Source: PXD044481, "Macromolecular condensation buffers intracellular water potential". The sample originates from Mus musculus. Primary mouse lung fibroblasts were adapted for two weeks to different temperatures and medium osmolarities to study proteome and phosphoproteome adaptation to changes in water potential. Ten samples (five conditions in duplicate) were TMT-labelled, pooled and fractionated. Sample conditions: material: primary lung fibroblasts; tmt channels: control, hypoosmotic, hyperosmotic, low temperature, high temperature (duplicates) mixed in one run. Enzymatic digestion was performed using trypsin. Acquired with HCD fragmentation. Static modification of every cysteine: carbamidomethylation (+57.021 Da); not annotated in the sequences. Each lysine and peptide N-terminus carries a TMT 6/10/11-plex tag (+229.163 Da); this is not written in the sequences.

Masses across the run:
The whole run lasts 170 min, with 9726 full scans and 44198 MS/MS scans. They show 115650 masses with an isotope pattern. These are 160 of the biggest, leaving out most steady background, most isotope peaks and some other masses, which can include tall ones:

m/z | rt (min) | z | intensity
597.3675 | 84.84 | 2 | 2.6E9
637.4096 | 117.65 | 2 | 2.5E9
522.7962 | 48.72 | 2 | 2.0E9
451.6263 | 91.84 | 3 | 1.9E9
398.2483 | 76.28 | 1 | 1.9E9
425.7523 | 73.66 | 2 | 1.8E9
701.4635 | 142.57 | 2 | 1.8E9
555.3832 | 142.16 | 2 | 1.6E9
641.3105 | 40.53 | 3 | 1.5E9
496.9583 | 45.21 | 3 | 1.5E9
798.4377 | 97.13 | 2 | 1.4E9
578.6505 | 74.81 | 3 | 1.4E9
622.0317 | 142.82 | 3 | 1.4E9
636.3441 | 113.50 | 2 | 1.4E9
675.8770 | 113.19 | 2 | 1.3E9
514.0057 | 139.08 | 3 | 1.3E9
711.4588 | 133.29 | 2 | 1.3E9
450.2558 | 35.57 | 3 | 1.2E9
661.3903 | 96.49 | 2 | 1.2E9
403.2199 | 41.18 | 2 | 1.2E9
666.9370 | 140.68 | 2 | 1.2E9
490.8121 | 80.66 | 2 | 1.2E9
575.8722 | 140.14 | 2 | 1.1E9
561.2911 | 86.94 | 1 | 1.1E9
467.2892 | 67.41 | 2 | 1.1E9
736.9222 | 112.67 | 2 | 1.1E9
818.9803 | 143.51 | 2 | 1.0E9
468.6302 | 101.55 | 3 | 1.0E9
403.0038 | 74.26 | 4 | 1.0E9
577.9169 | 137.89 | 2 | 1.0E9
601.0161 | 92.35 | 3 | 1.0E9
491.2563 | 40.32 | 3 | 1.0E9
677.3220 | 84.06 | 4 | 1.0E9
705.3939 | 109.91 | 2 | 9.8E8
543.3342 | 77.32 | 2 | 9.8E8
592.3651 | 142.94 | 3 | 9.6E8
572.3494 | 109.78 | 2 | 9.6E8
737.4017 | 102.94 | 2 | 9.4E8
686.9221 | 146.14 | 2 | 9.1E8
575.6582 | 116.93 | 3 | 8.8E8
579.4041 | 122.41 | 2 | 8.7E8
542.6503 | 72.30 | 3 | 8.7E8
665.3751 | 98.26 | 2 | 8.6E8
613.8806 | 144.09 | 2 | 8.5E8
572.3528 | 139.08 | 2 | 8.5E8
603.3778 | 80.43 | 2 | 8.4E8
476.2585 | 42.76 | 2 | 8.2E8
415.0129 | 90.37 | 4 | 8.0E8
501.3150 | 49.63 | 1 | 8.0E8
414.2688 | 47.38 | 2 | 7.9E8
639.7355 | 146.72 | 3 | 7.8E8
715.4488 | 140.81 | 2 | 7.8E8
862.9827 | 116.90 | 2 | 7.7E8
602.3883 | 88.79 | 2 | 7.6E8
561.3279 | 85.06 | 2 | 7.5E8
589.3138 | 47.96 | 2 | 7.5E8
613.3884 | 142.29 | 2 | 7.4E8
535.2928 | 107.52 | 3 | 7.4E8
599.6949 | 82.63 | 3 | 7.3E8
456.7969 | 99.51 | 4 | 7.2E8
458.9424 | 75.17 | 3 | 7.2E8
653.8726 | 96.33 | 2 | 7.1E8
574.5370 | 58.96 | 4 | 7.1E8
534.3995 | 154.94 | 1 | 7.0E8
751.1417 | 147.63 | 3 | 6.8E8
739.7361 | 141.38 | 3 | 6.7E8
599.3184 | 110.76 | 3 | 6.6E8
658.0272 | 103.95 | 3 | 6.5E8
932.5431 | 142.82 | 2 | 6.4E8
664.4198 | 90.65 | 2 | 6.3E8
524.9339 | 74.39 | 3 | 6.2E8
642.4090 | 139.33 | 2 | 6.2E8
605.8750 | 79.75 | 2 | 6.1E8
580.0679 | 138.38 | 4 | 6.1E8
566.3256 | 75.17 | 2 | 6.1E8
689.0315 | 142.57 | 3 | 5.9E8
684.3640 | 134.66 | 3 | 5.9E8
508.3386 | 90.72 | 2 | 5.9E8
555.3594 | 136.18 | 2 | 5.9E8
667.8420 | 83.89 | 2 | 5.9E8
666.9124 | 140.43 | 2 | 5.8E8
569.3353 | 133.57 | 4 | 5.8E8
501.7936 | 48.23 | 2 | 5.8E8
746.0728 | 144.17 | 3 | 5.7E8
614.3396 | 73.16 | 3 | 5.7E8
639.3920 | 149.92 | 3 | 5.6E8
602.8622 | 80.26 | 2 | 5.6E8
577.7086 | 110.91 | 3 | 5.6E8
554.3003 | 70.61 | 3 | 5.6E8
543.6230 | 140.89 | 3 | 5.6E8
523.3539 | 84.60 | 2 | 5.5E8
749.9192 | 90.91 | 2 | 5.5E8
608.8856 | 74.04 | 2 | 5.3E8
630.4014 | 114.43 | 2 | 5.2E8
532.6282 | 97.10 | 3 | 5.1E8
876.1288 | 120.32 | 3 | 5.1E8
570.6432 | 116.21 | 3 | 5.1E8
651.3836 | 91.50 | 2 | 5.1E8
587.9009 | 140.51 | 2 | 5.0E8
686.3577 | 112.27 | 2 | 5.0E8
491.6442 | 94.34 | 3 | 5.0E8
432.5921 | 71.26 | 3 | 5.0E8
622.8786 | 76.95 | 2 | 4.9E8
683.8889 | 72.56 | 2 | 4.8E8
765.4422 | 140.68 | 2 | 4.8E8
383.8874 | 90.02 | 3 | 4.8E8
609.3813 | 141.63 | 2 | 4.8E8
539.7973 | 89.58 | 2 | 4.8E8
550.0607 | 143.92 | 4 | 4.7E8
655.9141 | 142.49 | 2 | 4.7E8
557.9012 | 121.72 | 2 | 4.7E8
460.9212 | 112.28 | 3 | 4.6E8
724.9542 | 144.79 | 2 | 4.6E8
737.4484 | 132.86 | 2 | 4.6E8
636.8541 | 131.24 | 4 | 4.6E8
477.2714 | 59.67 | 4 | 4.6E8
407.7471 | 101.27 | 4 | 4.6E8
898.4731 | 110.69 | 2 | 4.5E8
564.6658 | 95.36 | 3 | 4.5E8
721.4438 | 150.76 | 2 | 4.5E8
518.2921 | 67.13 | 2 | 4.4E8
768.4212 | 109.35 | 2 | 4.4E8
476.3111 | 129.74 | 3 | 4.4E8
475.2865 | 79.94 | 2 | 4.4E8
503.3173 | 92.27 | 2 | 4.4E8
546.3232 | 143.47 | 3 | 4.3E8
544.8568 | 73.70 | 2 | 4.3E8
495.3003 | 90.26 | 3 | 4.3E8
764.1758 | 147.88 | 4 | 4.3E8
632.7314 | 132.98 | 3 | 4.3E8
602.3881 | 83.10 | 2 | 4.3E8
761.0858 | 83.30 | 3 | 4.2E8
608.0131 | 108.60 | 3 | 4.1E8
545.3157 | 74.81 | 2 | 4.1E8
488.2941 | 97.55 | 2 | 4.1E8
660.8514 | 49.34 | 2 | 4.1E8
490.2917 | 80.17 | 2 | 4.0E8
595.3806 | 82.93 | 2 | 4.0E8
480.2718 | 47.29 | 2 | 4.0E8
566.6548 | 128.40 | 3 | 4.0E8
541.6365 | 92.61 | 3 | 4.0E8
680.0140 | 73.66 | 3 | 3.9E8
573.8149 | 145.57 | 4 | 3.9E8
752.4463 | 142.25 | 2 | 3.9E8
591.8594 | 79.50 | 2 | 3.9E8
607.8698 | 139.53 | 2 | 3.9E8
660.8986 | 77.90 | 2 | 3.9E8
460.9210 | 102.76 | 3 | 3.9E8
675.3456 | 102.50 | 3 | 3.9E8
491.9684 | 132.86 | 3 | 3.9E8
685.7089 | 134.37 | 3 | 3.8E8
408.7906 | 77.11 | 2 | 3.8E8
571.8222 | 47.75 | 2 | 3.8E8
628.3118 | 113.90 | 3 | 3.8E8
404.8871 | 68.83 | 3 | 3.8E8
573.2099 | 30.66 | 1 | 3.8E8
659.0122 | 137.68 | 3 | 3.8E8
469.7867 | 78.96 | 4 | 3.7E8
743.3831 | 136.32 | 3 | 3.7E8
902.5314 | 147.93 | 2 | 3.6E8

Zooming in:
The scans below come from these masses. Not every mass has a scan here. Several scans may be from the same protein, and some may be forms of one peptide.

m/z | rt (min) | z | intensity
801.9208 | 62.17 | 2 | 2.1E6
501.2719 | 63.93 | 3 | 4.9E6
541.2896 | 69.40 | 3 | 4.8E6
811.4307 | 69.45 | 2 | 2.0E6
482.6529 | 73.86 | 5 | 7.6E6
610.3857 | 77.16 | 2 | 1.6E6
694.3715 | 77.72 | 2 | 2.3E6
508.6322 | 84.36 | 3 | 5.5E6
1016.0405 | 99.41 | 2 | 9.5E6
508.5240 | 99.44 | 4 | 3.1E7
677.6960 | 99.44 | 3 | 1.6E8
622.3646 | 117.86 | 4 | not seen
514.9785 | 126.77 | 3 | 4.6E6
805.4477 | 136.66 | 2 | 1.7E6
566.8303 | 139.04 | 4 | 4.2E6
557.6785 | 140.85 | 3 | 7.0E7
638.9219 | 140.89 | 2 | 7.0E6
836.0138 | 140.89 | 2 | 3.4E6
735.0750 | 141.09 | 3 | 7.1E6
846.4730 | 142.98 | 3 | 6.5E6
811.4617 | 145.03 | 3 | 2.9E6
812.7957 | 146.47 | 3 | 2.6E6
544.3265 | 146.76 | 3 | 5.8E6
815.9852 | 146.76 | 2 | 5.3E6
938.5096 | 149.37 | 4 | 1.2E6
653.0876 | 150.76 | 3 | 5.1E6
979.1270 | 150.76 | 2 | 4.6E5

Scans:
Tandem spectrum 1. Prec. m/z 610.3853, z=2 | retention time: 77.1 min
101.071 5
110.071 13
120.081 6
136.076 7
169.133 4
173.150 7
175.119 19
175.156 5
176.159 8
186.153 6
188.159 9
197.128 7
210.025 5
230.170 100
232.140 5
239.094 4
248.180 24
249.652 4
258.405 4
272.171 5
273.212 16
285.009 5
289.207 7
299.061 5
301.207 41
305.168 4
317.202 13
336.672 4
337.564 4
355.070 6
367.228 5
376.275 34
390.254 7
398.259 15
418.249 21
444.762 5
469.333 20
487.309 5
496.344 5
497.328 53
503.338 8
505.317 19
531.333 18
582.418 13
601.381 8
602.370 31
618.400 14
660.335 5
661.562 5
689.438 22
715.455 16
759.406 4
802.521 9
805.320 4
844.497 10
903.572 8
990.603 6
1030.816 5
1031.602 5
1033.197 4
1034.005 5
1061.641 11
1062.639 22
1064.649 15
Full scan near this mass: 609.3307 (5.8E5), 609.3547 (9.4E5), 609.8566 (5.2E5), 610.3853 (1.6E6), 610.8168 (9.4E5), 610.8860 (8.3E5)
Assignments: y1 at 376.275; y2 at 505.317; y3 at 618.400; y4 at 689.438; y5 at 802.521; y6 at 903.572; b1 at 317.202; b2 at 418.249; b3 at 531.333; b4 at 602.370; b5 at 715.455; b6 at 844.497; y2-H2O at 487.309; a1 at 289.207; a2 at 390.254; a3 at 503.338; prec-H2O++ at 601.381; tag ion at 230.170
Best candidate: STIAIEK (prob. 99%)

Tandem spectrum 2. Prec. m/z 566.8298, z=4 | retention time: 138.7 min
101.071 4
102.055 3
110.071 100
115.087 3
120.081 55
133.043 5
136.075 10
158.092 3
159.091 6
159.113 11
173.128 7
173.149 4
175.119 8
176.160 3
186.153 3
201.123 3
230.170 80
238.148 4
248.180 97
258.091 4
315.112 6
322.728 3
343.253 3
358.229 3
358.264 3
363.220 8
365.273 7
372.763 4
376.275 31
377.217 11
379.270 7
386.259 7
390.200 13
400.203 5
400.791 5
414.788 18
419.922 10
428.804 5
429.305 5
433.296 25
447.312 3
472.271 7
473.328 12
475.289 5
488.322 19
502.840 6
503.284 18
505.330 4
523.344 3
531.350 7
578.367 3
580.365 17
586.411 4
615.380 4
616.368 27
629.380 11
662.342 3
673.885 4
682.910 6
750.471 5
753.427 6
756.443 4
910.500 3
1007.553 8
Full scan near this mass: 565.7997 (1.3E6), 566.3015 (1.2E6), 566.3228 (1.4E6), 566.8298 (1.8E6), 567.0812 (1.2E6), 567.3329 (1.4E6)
Assignments: y1 at 376.275; y2 at 433.296; y3 at 580.365; y5 at 750.471; y6 at 910.500; y7 at 1007.553; y8++ at 682.910; y9++ at 756.443; b1 at 390.200; b2 at 503.284; b3 at 616.368; b4 at 753.427; b4++ at 377.217; b6++ at 629.380; b6+++ at 419.922; y1-H2O at 358.264; a2 at 475.289; internal-PC at 258.091; internal-PCG at 315.112; internal-FK at 505.330; immonium H at 110.071; immonium F at 120.081; immonium C(cam) at 133.043; tag ion at 230.170
Best candidate: CILHFKPCGLFGK (prob. 99%)

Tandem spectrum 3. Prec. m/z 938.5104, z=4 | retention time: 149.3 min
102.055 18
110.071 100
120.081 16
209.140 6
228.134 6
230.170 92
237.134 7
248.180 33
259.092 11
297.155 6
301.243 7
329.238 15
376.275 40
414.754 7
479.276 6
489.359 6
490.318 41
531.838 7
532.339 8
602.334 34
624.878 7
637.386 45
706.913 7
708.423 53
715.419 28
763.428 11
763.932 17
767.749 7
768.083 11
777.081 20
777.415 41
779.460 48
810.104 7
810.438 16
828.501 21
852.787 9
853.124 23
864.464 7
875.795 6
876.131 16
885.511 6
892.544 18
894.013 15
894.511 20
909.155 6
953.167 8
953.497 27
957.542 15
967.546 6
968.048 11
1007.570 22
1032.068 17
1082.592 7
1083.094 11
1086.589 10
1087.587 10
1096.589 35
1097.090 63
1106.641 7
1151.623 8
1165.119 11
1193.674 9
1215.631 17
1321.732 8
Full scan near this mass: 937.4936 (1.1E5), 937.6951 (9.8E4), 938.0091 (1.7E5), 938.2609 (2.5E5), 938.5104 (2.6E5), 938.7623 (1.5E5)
Assignments: y1 at 376.275; b1 at 329.238; b4 at 602.334; b5 at 715.419; b6 at 828.501; b7 at 957.542; b8 at 1086.589; b9 at 1215.631; b12++ at 894.013; b13++ at 967.546; b14++ at 1032.068; b15++ at 1096.589; b16++ at 1165.119; b16+++ at 777.081; b17+++ at 810.104; b18+++ at 852.787; b21+++ at 953.167; b15-H2O++ at 1087.587; a1 at 301.243; immonium E at 102.055; immonium H at 110.071; immonium F at 120.081; tag ion at 230.170; b16+++ isotope at 777.415; b17+++ isotope at 810.438; b18+++ isotope at 853.124; b12++ isotope at 894.511; b21+++ isotope at 953.497; b13++ isotope at 968.048; b15++ isotope at 1097.090
Best candidate: VGTDLLEEEITKFEEHVQSVDIAAFDK isolated at M+1 (prob. 98%)

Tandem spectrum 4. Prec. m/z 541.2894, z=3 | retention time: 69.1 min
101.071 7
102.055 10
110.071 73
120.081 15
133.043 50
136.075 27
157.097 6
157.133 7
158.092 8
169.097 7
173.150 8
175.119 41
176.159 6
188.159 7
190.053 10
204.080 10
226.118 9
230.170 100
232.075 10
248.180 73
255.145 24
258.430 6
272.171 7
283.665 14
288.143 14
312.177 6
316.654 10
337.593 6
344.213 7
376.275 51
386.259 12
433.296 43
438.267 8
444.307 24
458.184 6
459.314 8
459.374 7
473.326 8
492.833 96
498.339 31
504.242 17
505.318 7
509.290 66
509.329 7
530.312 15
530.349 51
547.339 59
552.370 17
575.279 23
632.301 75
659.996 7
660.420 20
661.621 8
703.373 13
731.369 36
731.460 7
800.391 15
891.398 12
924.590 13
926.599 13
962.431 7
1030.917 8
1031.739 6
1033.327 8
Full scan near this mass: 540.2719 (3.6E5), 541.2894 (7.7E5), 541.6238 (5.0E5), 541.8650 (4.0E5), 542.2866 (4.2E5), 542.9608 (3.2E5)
Assignments: y1 at 376.275; y2 at 433.296; y3 at 547.339; y4 at 660.420; y5 at 731.460; b2 at 504.242; b3 at 575.279; b4 at 632.301; b5 at 731.369; b6 at 891.398; b7 at 962.431; y3-NH3 at 530.312; a5 at 703.373; immonium C(cam) at 133.043; tag ion at 230.170
Best candidate: CNAGVCALNGK (prob. 99%)

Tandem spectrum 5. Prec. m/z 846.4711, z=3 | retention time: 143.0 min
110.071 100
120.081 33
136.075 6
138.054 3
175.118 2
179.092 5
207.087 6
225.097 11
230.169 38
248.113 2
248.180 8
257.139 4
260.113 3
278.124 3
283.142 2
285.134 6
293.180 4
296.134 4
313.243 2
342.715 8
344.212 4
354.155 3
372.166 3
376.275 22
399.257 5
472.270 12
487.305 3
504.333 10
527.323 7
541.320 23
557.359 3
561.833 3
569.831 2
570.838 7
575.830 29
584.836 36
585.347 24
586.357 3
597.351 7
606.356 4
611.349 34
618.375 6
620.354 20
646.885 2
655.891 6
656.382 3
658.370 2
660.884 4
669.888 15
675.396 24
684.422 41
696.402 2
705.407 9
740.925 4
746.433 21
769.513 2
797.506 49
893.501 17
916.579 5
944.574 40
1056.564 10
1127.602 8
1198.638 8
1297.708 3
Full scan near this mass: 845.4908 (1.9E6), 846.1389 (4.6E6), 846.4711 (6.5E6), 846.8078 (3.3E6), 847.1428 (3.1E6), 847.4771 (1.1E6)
Assignments: y1 at 376.275; y2 at 504.333; y3 at 618.375; y4 at 675.396; y5 at 746.433; y6 at 893.501; y7 at 1056.564; y8 at 1127.602; y9 at 1198.638; y10 at 1297.708; b1 at 344.212; b2 at 472.270; b4 at 684.422; b5 at 797.506; b6 at 944.574; b7++ at 541.320; b8++ at 584.836; b9++ at 620.354; b10++ at 669.888; b11++ at 705.407; b12++ at 740.925; y2-NH3 at 487.305; y4-NH3 at 658.370; b8-H2O++ at 575.830; b9-H2O++ at 611.349; b10-H2O++ at 660.884; b11-H2O++ at 696.402; a3 at 557.359; a5 at 769.513; a6 at 916.579; internal-HS-H2O at 207.087; internal-HS at 225.097; internal-FH-CO at 257.139; internal-HSA-H2O at 278.124; internal-FH at 285.134; internal-HSA at 296.134; internal-FHS-H2O at 354.155; internal-FHS at 372.166; immonium H at 110.071; immonium F at 120.081; immonium Y at 136.075; tag ion at 230.169
Best candidate: NQLVLFHSAVAAYFAGNQK isolated at M+1 (prob. 99%)

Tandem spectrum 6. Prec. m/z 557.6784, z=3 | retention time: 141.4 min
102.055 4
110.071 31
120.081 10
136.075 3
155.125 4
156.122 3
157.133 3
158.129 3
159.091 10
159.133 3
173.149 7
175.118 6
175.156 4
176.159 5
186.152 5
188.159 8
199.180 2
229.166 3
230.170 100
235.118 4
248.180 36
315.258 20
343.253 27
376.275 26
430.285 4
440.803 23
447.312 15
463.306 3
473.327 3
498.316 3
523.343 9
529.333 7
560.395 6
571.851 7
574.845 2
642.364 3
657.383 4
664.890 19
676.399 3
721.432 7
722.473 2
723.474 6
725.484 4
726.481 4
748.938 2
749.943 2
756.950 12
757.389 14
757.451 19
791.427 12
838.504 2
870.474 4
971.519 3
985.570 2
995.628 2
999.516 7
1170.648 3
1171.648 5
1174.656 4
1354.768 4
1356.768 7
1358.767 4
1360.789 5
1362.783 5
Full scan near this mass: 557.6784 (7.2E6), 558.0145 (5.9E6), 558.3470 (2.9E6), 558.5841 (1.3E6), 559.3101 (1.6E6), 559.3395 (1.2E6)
Assignments: y1 at 376.275; y2 at 523.343; y3++ at 440.803; y4 at 995.628; y4++ at 498.316; y5++ at 571.851; y6++ at 664.890; b1 at 343.253; b2 at 529.333; b3 at 676.399; b4 at 791.427; b5++ at 574.845; a1 at 315.258; immonium F at 120.081; immonium W at 159.091; tag ion at 230.170
Best candidate: IWFDKFK (prob. 99%)

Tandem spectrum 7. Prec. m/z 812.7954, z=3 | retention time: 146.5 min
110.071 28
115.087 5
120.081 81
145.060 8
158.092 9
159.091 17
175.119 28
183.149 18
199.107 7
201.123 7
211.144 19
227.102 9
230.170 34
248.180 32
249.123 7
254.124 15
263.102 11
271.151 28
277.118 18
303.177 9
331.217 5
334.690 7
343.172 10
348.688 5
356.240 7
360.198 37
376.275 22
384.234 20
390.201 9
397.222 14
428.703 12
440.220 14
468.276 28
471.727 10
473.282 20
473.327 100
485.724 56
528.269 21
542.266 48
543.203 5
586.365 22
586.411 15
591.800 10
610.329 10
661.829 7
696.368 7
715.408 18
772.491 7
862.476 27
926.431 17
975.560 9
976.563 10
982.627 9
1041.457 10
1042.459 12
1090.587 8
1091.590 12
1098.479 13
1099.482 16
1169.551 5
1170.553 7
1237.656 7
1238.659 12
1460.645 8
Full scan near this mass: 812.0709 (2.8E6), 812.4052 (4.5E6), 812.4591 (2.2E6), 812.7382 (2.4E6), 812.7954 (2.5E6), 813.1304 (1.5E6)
Assignments: y1 at 376.275; y2 at 473.327; y3 at 586.411; y4 at 772.491; y6 at 982.627; b1 at 331.217; b2 at 468.276; b4 at 696.368; b4++ at 348.688; b5++ at 428.703; b6++ at 485.724; b7++ at 542.266; b8++ at 591.800; b10-H2O++ at 661.829; internal-PLW at 397.222; immonium H at 110.071; immonium W at 159.091; tag ion at 230.170
Best candidate: THPMCNLVASLPLWLPK isolated at M+1 (prob. 99%)

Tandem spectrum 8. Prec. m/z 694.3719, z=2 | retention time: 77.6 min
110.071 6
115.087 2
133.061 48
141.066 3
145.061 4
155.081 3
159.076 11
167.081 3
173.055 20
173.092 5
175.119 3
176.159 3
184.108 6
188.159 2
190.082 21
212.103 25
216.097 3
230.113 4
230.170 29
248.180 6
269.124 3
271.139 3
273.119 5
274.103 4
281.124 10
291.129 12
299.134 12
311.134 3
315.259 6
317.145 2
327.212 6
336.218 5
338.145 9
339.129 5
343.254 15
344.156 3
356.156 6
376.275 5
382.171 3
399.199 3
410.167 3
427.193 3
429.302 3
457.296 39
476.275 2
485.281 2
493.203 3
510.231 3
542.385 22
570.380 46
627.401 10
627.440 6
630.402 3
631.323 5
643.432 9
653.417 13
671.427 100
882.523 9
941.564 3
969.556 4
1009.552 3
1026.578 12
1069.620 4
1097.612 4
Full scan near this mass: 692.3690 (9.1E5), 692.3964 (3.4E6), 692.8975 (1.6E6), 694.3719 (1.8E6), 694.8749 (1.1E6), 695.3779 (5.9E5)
Assignments: y1 at 133.061; y2 at 190.082; y3 at 291.129; b1 at 343.254; b2 at 457.296; b3 at 570.380; b4 at 671.427; b6 at 882.523; b7 at 969.556; b8 at 1026.578; b9 at 1097.612; y2-NH3 at 173.055; y3-H2O at 273.119; y3-NH3 at 274.103; y4-H2O at 344.156; b4-H2O at 653.417; b8-NH3 at 1009.552; a1 at 315.259; a2 at 429.302; a3 at 542.385; a4 at 643.432; a7 at 941.564; a9 at 1069.620; internal-TG-H2O at 141.066; internal-SG at 145.061; internal-AT-H2O at 155.081; internal-TG at 159.076; internal-AT at 173.092; internal-PN-CO at 184.108; internal-PN at 212.103; internal-SGA at 216.097; internal-GAT at 230.113; internal-PNS-H2O at 281.124; internal-PNS at 299.134; internal-SGAT at 317.145; internal-PNSG at 356.156; internal-PNSGA at 427.193; tag ion at 230.170
Best candidate: LNITPNSGATGN (prob. 99%)

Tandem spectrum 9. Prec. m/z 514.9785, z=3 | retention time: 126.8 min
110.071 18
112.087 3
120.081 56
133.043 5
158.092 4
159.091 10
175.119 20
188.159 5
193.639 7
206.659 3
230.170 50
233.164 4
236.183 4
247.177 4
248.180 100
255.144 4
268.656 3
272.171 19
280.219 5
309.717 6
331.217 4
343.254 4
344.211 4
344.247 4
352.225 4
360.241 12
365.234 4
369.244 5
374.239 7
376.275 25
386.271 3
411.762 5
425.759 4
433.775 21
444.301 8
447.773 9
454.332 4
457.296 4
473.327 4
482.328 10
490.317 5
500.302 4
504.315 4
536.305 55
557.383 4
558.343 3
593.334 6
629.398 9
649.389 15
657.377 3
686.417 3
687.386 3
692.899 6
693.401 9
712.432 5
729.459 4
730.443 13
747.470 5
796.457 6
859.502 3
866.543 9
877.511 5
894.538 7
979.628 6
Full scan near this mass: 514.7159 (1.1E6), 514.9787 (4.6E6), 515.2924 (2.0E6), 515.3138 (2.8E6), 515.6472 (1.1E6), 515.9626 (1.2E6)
Assignments: y1 at 376.275; y2 at 536.305; y2++ at 268.656; y3 at 649.389; y4 at 796.457; b1 at 386.271; b1++ at 193.639; b4 at 747.470; b4++ at 374.239; b5 at 894.538; b5++ at 447.773; b6++ at 504.315; b2-NH3 at 482.328; b3-NH3 at 629.398; b4-H2O at 729.459; b4-NH3 at 730.443; b4-H2O++ at 365.234; b5-NH3 at 877.511; a5 at 866.543; immonium R-NH3 at 112.087; immonium F at 120.081; immonium C(cam) at 133.043; tag ion at 230.170
Best candidate: RIFTFICK (prob. 99%)

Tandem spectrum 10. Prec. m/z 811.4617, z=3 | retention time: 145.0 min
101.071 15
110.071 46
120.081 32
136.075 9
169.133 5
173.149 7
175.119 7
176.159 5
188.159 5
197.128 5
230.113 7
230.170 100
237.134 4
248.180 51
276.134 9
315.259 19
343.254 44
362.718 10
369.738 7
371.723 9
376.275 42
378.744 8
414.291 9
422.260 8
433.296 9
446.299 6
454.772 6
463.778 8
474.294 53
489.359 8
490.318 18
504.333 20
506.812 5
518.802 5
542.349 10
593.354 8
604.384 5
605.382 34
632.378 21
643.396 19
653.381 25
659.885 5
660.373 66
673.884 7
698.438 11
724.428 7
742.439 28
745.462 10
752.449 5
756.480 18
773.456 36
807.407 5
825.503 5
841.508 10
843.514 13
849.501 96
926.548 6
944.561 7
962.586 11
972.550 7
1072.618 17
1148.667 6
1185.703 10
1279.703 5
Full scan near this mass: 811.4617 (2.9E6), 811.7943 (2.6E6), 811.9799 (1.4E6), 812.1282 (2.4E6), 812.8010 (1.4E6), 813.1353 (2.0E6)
Assignments: y1 at 376.275; y2 at 504.333; y3 at 605.382; y4 at 742.439; y4++ at 371.723; y5 at 841.508; y6 at 972.550; b1 at 343.254; b2 at 414.291; b3 at 542.349; b4 at 643.396; b5 at 756.480; b6 at 843.514; b7 at 944.561; b8 at 1072.618; b9 at 1185.703; y4-H2O at 724.428; y4-H2O++ at 362.718; b6-H2O at 825.503; b7-H2O at 926.548; a1 at 315.259; immonium Q at 101.071; immonium H at 110.071; immonium F at 120.081; tag ion at 230.170
Best candidate: LAQTLSTQLFQMVHTQK (prob. 99%)
Probable second peptide in the scan: LMWIPVYGGK (2+), giving y2 at 433.296; b2 at 474.294; y3 at 490.318; y4 at 653.381; b3 at 660.373; y5 at 752.449; b4 at 773.456; y6 at 849.501; y7 at 962.586; y8 at 1148.667; y9 at 1279.703

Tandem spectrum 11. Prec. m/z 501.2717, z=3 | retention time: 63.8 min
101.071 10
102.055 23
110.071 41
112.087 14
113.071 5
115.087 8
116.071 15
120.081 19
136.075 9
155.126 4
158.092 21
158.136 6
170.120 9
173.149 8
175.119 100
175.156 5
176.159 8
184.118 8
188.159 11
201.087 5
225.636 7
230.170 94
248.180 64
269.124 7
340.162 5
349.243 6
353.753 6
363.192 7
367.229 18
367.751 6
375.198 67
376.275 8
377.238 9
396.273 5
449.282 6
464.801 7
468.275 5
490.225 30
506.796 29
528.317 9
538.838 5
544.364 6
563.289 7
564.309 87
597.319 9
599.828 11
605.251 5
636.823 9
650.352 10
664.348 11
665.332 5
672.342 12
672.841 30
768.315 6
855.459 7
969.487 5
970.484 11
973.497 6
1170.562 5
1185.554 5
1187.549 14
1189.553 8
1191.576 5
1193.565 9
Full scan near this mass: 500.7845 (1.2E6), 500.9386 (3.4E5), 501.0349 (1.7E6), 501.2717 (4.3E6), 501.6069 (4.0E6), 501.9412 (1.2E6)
Assignments: y1 at 175.119; y3 at 375.198; y4 at 490.225; y5 at 605.251; y6 at 768.315; y7++ at 563.289; b1 at 377.238; b2++ at 367.751; b3++ at 449.282; b4++ at 506.796; b5++ at 564.309; b6++ at 599.828; b7++ at 664.348; y1-NH3 at 158.092; a1 at 349.243; internal-AE at 201.087; immonium E at 102.055; immonium R-NH3 at 112.087; immonium F at 120.081; immonium Y at 136.075; tag ion at 230.170
Best candidate: FKYDDAER (prob. 99%)

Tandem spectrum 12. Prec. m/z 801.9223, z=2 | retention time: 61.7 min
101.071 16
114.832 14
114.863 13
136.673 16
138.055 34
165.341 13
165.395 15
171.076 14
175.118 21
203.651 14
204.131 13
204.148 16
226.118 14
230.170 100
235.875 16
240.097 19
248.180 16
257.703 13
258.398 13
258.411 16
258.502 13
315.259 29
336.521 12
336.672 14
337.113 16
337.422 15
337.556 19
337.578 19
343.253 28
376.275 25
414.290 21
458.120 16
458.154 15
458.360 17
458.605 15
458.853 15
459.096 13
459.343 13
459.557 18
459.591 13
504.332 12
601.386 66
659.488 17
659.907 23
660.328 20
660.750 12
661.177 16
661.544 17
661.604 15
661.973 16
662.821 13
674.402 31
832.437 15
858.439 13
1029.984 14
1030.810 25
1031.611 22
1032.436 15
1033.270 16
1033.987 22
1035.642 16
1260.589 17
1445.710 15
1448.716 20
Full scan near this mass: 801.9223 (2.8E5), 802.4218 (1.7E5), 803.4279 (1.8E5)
Assignments: none made
Best candidate: no peptide assigned

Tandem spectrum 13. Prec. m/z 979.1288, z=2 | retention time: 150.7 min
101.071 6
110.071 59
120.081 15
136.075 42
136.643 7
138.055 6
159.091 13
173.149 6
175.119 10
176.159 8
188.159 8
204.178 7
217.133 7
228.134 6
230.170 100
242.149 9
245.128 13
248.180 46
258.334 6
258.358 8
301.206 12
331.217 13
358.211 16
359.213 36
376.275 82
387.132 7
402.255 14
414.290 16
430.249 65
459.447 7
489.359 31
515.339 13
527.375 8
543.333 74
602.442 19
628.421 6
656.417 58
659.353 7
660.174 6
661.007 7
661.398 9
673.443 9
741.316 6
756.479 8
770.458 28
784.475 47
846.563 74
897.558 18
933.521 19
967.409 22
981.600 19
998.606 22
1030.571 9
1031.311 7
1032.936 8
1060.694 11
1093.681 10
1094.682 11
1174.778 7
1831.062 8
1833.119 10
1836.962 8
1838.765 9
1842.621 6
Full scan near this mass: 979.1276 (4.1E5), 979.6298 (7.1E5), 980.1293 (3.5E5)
Assignments: y1 at 376.275; y2 at 489.359; y3 at 602.442; y5 at 846.563; y7 at 1060.694; b1 at 359.213; b2 at 430.249; b3 at 543.333; b4 at 656.417; b5 at 784.475; b6 at 897.558; b7 at 998.606; b8-H2O at 1093.681; a1 at 331.217; a2 at 402.255; a3 at 515.339; a4 at 628.421; a5 at 756.479; internal-PF-CO at 217.133; internal-LQ at 242.149; internal-PF at 245.128; internal-IPF at 358.211; immonium Q at 101.071; immonium F at 120.081; tag ion at 230.170; b8-H2O isotope at 1094.682
Best candidate: EALLQITIPFLLK (prob. 99%)

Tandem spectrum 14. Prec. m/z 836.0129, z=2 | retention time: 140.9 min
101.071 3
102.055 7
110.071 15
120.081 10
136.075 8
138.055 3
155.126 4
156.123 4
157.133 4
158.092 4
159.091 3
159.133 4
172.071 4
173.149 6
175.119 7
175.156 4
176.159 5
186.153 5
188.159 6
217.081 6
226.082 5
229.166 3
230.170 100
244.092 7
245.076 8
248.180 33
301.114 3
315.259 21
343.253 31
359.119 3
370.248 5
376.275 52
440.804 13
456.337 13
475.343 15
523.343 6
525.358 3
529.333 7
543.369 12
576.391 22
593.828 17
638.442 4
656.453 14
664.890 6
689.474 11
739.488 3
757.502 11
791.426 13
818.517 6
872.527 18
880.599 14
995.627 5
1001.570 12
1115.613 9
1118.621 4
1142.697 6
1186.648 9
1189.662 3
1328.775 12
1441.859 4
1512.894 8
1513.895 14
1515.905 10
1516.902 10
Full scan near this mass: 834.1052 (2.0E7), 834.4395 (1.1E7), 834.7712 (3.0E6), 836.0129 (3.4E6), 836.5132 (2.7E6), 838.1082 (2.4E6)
Same neutral mass as scan 6, at another charge. Shared peaks include scan 6's b1, b2, b4, y1, y2, y4 and y6++.
Assignments: y1 at 376.275; y2 at 523.343; y3 at 880.599; y4 at 995.627; y5 at 1142.697; y6 at 1328.775; y6++ at 664.890; b1 at 343.253; b2 at 529.333; b4 at 791.426; a1 at 315.259; immonium F at 120.081; immonium W at 159.091; tag ion at 230.170
Best candidate: IWFDKFK (prob. 99%)

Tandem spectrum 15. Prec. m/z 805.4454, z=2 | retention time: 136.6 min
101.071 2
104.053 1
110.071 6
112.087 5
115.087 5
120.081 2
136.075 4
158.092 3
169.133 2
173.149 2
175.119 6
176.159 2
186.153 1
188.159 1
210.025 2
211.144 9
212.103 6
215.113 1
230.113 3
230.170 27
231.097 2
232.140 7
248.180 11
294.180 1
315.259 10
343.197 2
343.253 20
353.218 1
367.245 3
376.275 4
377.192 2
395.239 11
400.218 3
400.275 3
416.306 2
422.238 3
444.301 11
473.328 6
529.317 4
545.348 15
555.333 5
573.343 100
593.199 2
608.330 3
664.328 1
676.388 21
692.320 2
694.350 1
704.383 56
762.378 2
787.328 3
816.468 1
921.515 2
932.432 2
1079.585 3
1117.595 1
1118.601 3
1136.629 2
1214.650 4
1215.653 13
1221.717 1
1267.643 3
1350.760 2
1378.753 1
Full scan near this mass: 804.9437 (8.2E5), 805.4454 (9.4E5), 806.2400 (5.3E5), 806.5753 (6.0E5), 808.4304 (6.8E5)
Assignments: y1 at 175.119; y9 at 921.515; y11 at 1079.585; y13 at 1267.643; b1 at 343.253; b2 at 400.275; y1-NH3 at 158.092; a1 at 315.259; immonium M at 104.053; immonium R-NH3 at 112.087; immonium Y at 136.075; tag ion at 230.170
Best candidate: IGMGTGAGAYILTR (prob. 55%) / something unlisted (prob. 45%)

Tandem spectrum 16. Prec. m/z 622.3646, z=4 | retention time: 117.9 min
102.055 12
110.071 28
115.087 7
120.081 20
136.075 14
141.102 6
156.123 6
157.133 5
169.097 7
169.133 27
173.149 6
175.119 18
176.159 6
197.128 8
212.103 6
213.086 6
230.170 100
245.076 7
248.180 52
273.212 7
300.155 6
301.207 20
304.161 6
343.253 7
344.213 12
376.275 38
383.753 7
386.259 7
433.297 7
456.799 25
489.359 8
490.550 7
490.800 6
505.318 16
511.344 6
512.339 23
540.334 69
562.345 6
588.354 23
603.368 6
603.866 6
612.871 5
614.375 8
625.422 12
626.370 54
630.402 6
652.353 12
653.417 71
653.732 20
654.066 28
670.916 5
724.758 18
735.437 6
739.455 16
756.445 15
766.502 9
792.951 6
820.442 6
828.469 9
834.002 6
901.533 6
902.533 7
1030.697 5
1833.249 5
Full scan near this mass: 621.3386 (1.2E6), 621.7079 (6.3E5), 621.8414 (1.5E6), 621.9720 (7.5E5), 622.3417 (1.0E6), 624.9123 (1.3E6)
Assignments: y1 at 376.275; y2 at 505.318; y3 at 652.353; y5 at 820.442; b2 at 344.213; b4 at 540.334; b5 at 653.417; b6 at 766.502; y3-CH4SO at 588.354; y5-CH4SO at 756.445; a4 at 512.339; a5 at 625.422; internal-LAD at 300.155; immonium E at 102.055; tag ion at 230.170
Best candidate: GGPVILADEIKNPAM[Oxidation]EK isolated at M+1 (prob. 98%)

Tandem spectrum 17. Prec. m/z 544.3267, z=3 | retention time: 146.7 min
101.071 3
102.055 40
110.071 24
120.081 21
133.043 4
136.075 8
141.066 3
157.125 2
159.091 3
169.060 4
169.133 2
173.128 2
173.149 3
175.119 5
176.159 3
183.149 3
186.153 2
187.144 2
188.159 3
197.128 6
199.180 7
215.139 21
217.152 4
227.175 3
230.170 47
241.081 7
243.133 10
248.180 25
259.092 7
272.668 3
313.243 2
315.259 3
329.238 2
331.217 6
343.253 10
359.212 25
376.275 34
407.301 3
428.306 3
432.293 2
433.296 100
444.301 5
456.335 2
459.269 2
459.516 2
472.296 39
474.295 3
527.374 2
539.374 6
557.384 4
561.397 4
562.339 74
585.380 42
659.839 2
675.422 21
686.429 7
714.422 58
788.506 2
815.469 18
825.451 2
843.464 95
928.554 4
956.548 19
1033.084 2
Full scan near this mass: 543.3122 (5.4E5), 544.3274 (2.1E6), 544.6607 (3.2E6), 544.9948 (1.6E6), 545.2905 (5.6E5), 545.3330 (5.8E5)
Assignments: y1 at 376.275; y2 at 433.296; y2++ at 217.152; y3 at 562.339; y4 at 675.422; y5 at 788.506; b1 at 359.212; b2 at 472.296; b3 at 585.380; b4 at 714.422; b5 at 843.464; b6 at 956.548; y3-H2O++ at 272.668; b5-H2O at 825.451; a1 at 331.217; a2 at 444.301; a3 at 557.384; a4 at 686.429; a5 at 815.469; a6 at 928.554; internal-LL-CO at 199.180; internal-LE-CO at 215.139; internal-LL at 227.175; internal-EE-H2O at 241.081; internal-LE at 243.133; internal-EE at 259.092; immonium E at 102.055; tag ion at 230.170
Best candidate: ELLEELLEGK (prob. 99%)

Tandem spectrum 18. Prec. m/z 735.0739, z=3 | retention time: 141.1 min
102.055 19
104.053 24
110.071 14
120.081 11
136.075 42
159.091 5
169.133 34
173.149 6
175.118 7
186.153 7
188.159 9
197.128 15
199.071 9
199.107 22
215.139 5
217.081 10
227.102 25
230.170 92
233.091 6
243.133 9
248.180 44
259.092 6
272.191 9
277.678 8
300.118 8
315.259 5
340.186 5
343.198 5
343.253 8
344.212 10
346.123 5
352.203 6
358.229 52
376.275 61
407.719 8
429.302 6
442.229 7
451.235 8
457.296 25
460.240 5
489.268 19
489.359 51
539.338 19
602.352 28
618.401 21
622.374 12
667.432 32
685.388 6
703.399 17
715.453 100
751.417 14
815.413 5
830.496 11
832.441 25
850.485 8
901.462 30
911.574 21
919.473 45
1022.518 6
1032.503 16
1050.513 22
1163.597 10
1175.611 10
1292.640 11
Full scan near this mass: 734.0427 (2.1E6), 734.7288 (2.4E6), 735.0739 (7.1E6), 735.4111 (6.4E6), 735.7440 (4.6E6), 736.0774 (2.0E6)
Assignments: y1 at 376.275; y2 at 489.359; y3 at 618.401; y4 at 715.453; y6 at 911.574; b1 at 358.229; b2 at 489.268; b3 at 602.352; b4 at 703.399; b5 at 832.441; b6 at 919.473; b7 at 1050.513; b8 at 1163.597; b9 at 1292.640; b4-H2O at 685.388; b5-NH3 at 815.413; b6-H2O at 901.462; b7-H2O at 1032.503; a7 at 1022.518; internal-PV-CO at 169.133; internal-PV at 197.128; internal-ES-H2O at 199.071; internal-EP-CO at 199.107; internal-LT at 215.139; internal-ES at 217.081; internal-EP at 227.102; internal-LE at 243.133; internal-LEP at 340.186; immonium E at 102.055; immonium M at 104.053; tag ion at 230.170
Best candidate: QMLTESMLEPVPELK (prob. 99%)

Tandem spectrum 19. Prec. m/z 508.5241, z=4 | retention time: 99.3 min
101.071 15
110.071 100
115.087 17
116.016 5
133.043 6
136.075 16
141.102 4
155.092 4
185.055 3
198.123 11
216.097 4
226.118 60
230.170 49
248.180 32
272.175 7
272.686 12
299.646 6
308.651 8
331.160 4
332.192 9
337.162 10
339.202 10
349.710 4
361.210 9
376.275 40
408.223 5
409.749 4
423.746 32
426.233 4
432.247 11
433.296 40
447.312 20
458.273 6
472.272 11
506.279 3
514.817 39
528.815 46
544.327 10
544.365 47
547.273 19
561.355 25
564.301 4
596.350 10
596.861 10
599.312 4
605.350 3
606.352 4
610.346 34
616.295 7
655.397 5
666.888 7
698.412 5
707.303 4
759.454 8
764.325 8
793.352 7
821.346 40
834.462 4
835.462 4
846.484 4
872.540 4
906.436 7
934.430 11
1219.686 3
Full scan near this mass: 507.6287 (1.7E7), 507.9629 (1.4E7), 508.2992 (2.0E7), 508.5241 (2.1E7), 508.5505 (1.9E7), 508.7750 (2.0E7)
Assignments: y1 at 376.275; y2 at 447.312; y3 at 544.365; y3++ at 272.686; y5 at 759.454; y6 at 872.540; b1 at 361.210; b2 at 432.247; b3 at 547.273; b4 at 707.303; b5 at 764.325; b6 at 821.346; b7 at 934.430; y4-NH3 at 655.397; y9-H2O++ at 596.861; a6 at 793.352; a7 at 906.436; internal-LPQ at 339.202; internal-PQIS at 426.233; immonium Q at 101.071; immonium C(cam) at 133.043; tag ion at 230.170
Best candidate: MADCGGLPQISQPAK (prob. 99%)

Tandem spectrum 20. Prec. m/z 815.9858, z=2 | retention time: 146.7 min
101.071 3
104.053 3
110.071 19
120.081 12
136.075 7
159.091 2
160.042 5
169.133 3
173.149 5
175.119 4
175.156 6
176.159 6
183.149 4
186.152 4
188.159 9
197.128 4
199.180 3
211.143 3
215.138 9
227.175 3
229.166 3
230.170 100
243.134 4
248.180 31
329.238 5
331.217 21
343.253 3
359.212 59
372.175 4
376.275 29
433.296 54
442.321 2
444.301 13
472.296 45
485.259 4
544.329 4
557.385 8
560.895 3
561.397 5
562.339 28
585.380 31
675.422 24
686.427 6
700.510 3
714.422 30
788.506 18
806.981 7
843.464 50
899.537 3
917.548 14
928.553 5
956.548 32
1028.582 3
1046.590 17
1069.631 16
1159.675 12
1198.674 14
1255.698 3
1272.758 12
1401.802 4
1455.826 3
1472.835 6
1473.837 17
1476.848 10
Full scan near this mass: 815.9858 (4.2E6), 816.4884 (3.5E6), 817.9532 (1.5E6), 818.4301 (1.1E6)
Same neutral mass as scan 17, at another charge and at about the same time. Recurring here: that scan's b4, b5, b6, y1, y2, y3, y4 and y5.
Assignments: y1 at 376.275; y2 at 433.296; y3 at 562.339; y4 at 675.422; y5 at 788.506; y6 at 917.548; y7 at 1046.590; y8 at 1159.675; y9 at 1272.758; b1 at 359.212; b2 at 472.296; b3 at 585.380; b4 at 714.422; b5 at 843.464; b6 at 956.548; b7 at 1069.631; b8 at 1198.674; b9 at 1255.698; y3-H2O at 544.329; y6-H2O at 899.537; y7-H2O at 1028.582; a1 at 331.217; a2 at 444.301; a3 at 557.385; a4 at 686.427; a6 at 928.553; prec-H2O++ at 806.981; internal-LL-CO at 199.180; internal-LE-CO at 215.138; internal-LL at 227.175; internal-LE at 243.134; internal-LEE at 372.175; internal-LLEE at 485.259; tag ion at 230.170
Best candidate: ELLEELLEGK (prob. 99%)

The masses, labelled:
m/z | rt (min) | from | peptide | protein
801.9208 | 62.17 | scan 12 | not assigned | -
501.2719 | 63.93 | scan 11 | FKYDDAER | Eef1d
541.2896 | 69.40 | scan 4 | CNAGVCALNGK | Ivns1abp
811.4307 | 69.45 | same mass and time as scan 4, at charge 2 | CNAGVCALNGK | Ivns1abp
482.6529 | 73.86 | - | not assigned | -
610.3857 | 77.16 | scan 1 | STIAIEK | Ube4b
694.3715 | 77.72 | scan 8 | LNITPNSGATGN | Ndrg1
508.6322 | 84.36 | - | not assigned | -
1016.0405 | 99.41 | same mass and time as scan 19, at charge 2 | MADCGGLPQISQPAK | Ndrg1
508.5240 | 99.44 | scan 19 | MADCGGLPQISQPAK | Ndrg1
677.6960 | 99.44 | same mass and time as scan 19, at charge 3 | MADCGGLPQISQPAK | Ndrg1
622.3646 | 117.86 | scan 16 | GGPVILADEIKNPAM[Oxidation]EK isolated at M+1 | Arfip1
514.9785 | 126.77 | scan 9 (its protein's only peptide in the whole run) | RIFTFICK | Gulp1 (rests on one peptide)
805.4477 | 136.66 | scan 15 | IGMGTGAGAYILTR (uncertain) | Ndrg1, if the peptide is right
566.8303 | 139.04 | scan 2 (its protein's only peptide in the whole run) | CILHFKPCGLFGK | Osbpl2 (rests on one peptide)
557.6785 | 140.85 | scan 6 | IWFDKFK | Eef1d
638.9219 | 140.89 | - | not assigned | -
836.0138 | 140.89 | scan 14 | IWFDKFK | Eef1d
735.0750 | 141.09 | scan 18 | QMLTESMLEPVPELK | Ube4b
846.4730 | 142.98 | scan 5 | NQLVLFHSAVAAYFAGNQK isolated at M+1 | Arfip1
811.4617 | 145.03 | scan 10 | LAQTLSTQLFQMVHTQK | Arfip1
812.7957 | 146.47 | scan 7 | THPMCNLVASLPLWLPK isolated at M+1 | Ube4b
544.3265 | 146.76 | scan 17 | ELLEELLEGK | Cgn
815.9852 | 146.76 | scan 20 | ELLEELLEGK | Cgn
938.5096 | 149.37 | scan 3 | VGTDLLEEEITKFEEHVQSVDIAAFDK isolated at M+1 | Eef1d
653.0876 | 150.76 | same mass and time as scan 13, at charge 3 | EALLQITIPFLLK | Niban2
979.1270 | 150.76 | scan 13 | EALLQITIPFLLK | Niban2

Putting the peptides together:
- Scans 1, 7 and 18: 3 peptides of Ubiquitin conjugation factor E4 B (Ube4b, Q9ES00). These scans cover residues 430-446, 1068-1074 and 1144-1158 of its 1173 residues.
- Scans 3, 6, 11 and 14: 3 peptides of Elongation factor 1-delta (Eef1d, P57776). These scans cover residues 11-23 and 254-280 of its 281 residues.
- Scans 5, 10 and 16: 3 peptides of Arfaptin-1 (Arfip1, G5E8V9). These scans cover residues 108-124, 178-194 and 328-346 of its 373 residues.
- Scans 8 and 19: 2 peptides of Protein NDRG1 (Ndrg1, Q62433). These scans cover residues 286-300 and 372-383 of its 394 residues. Scan 15 may belong here too.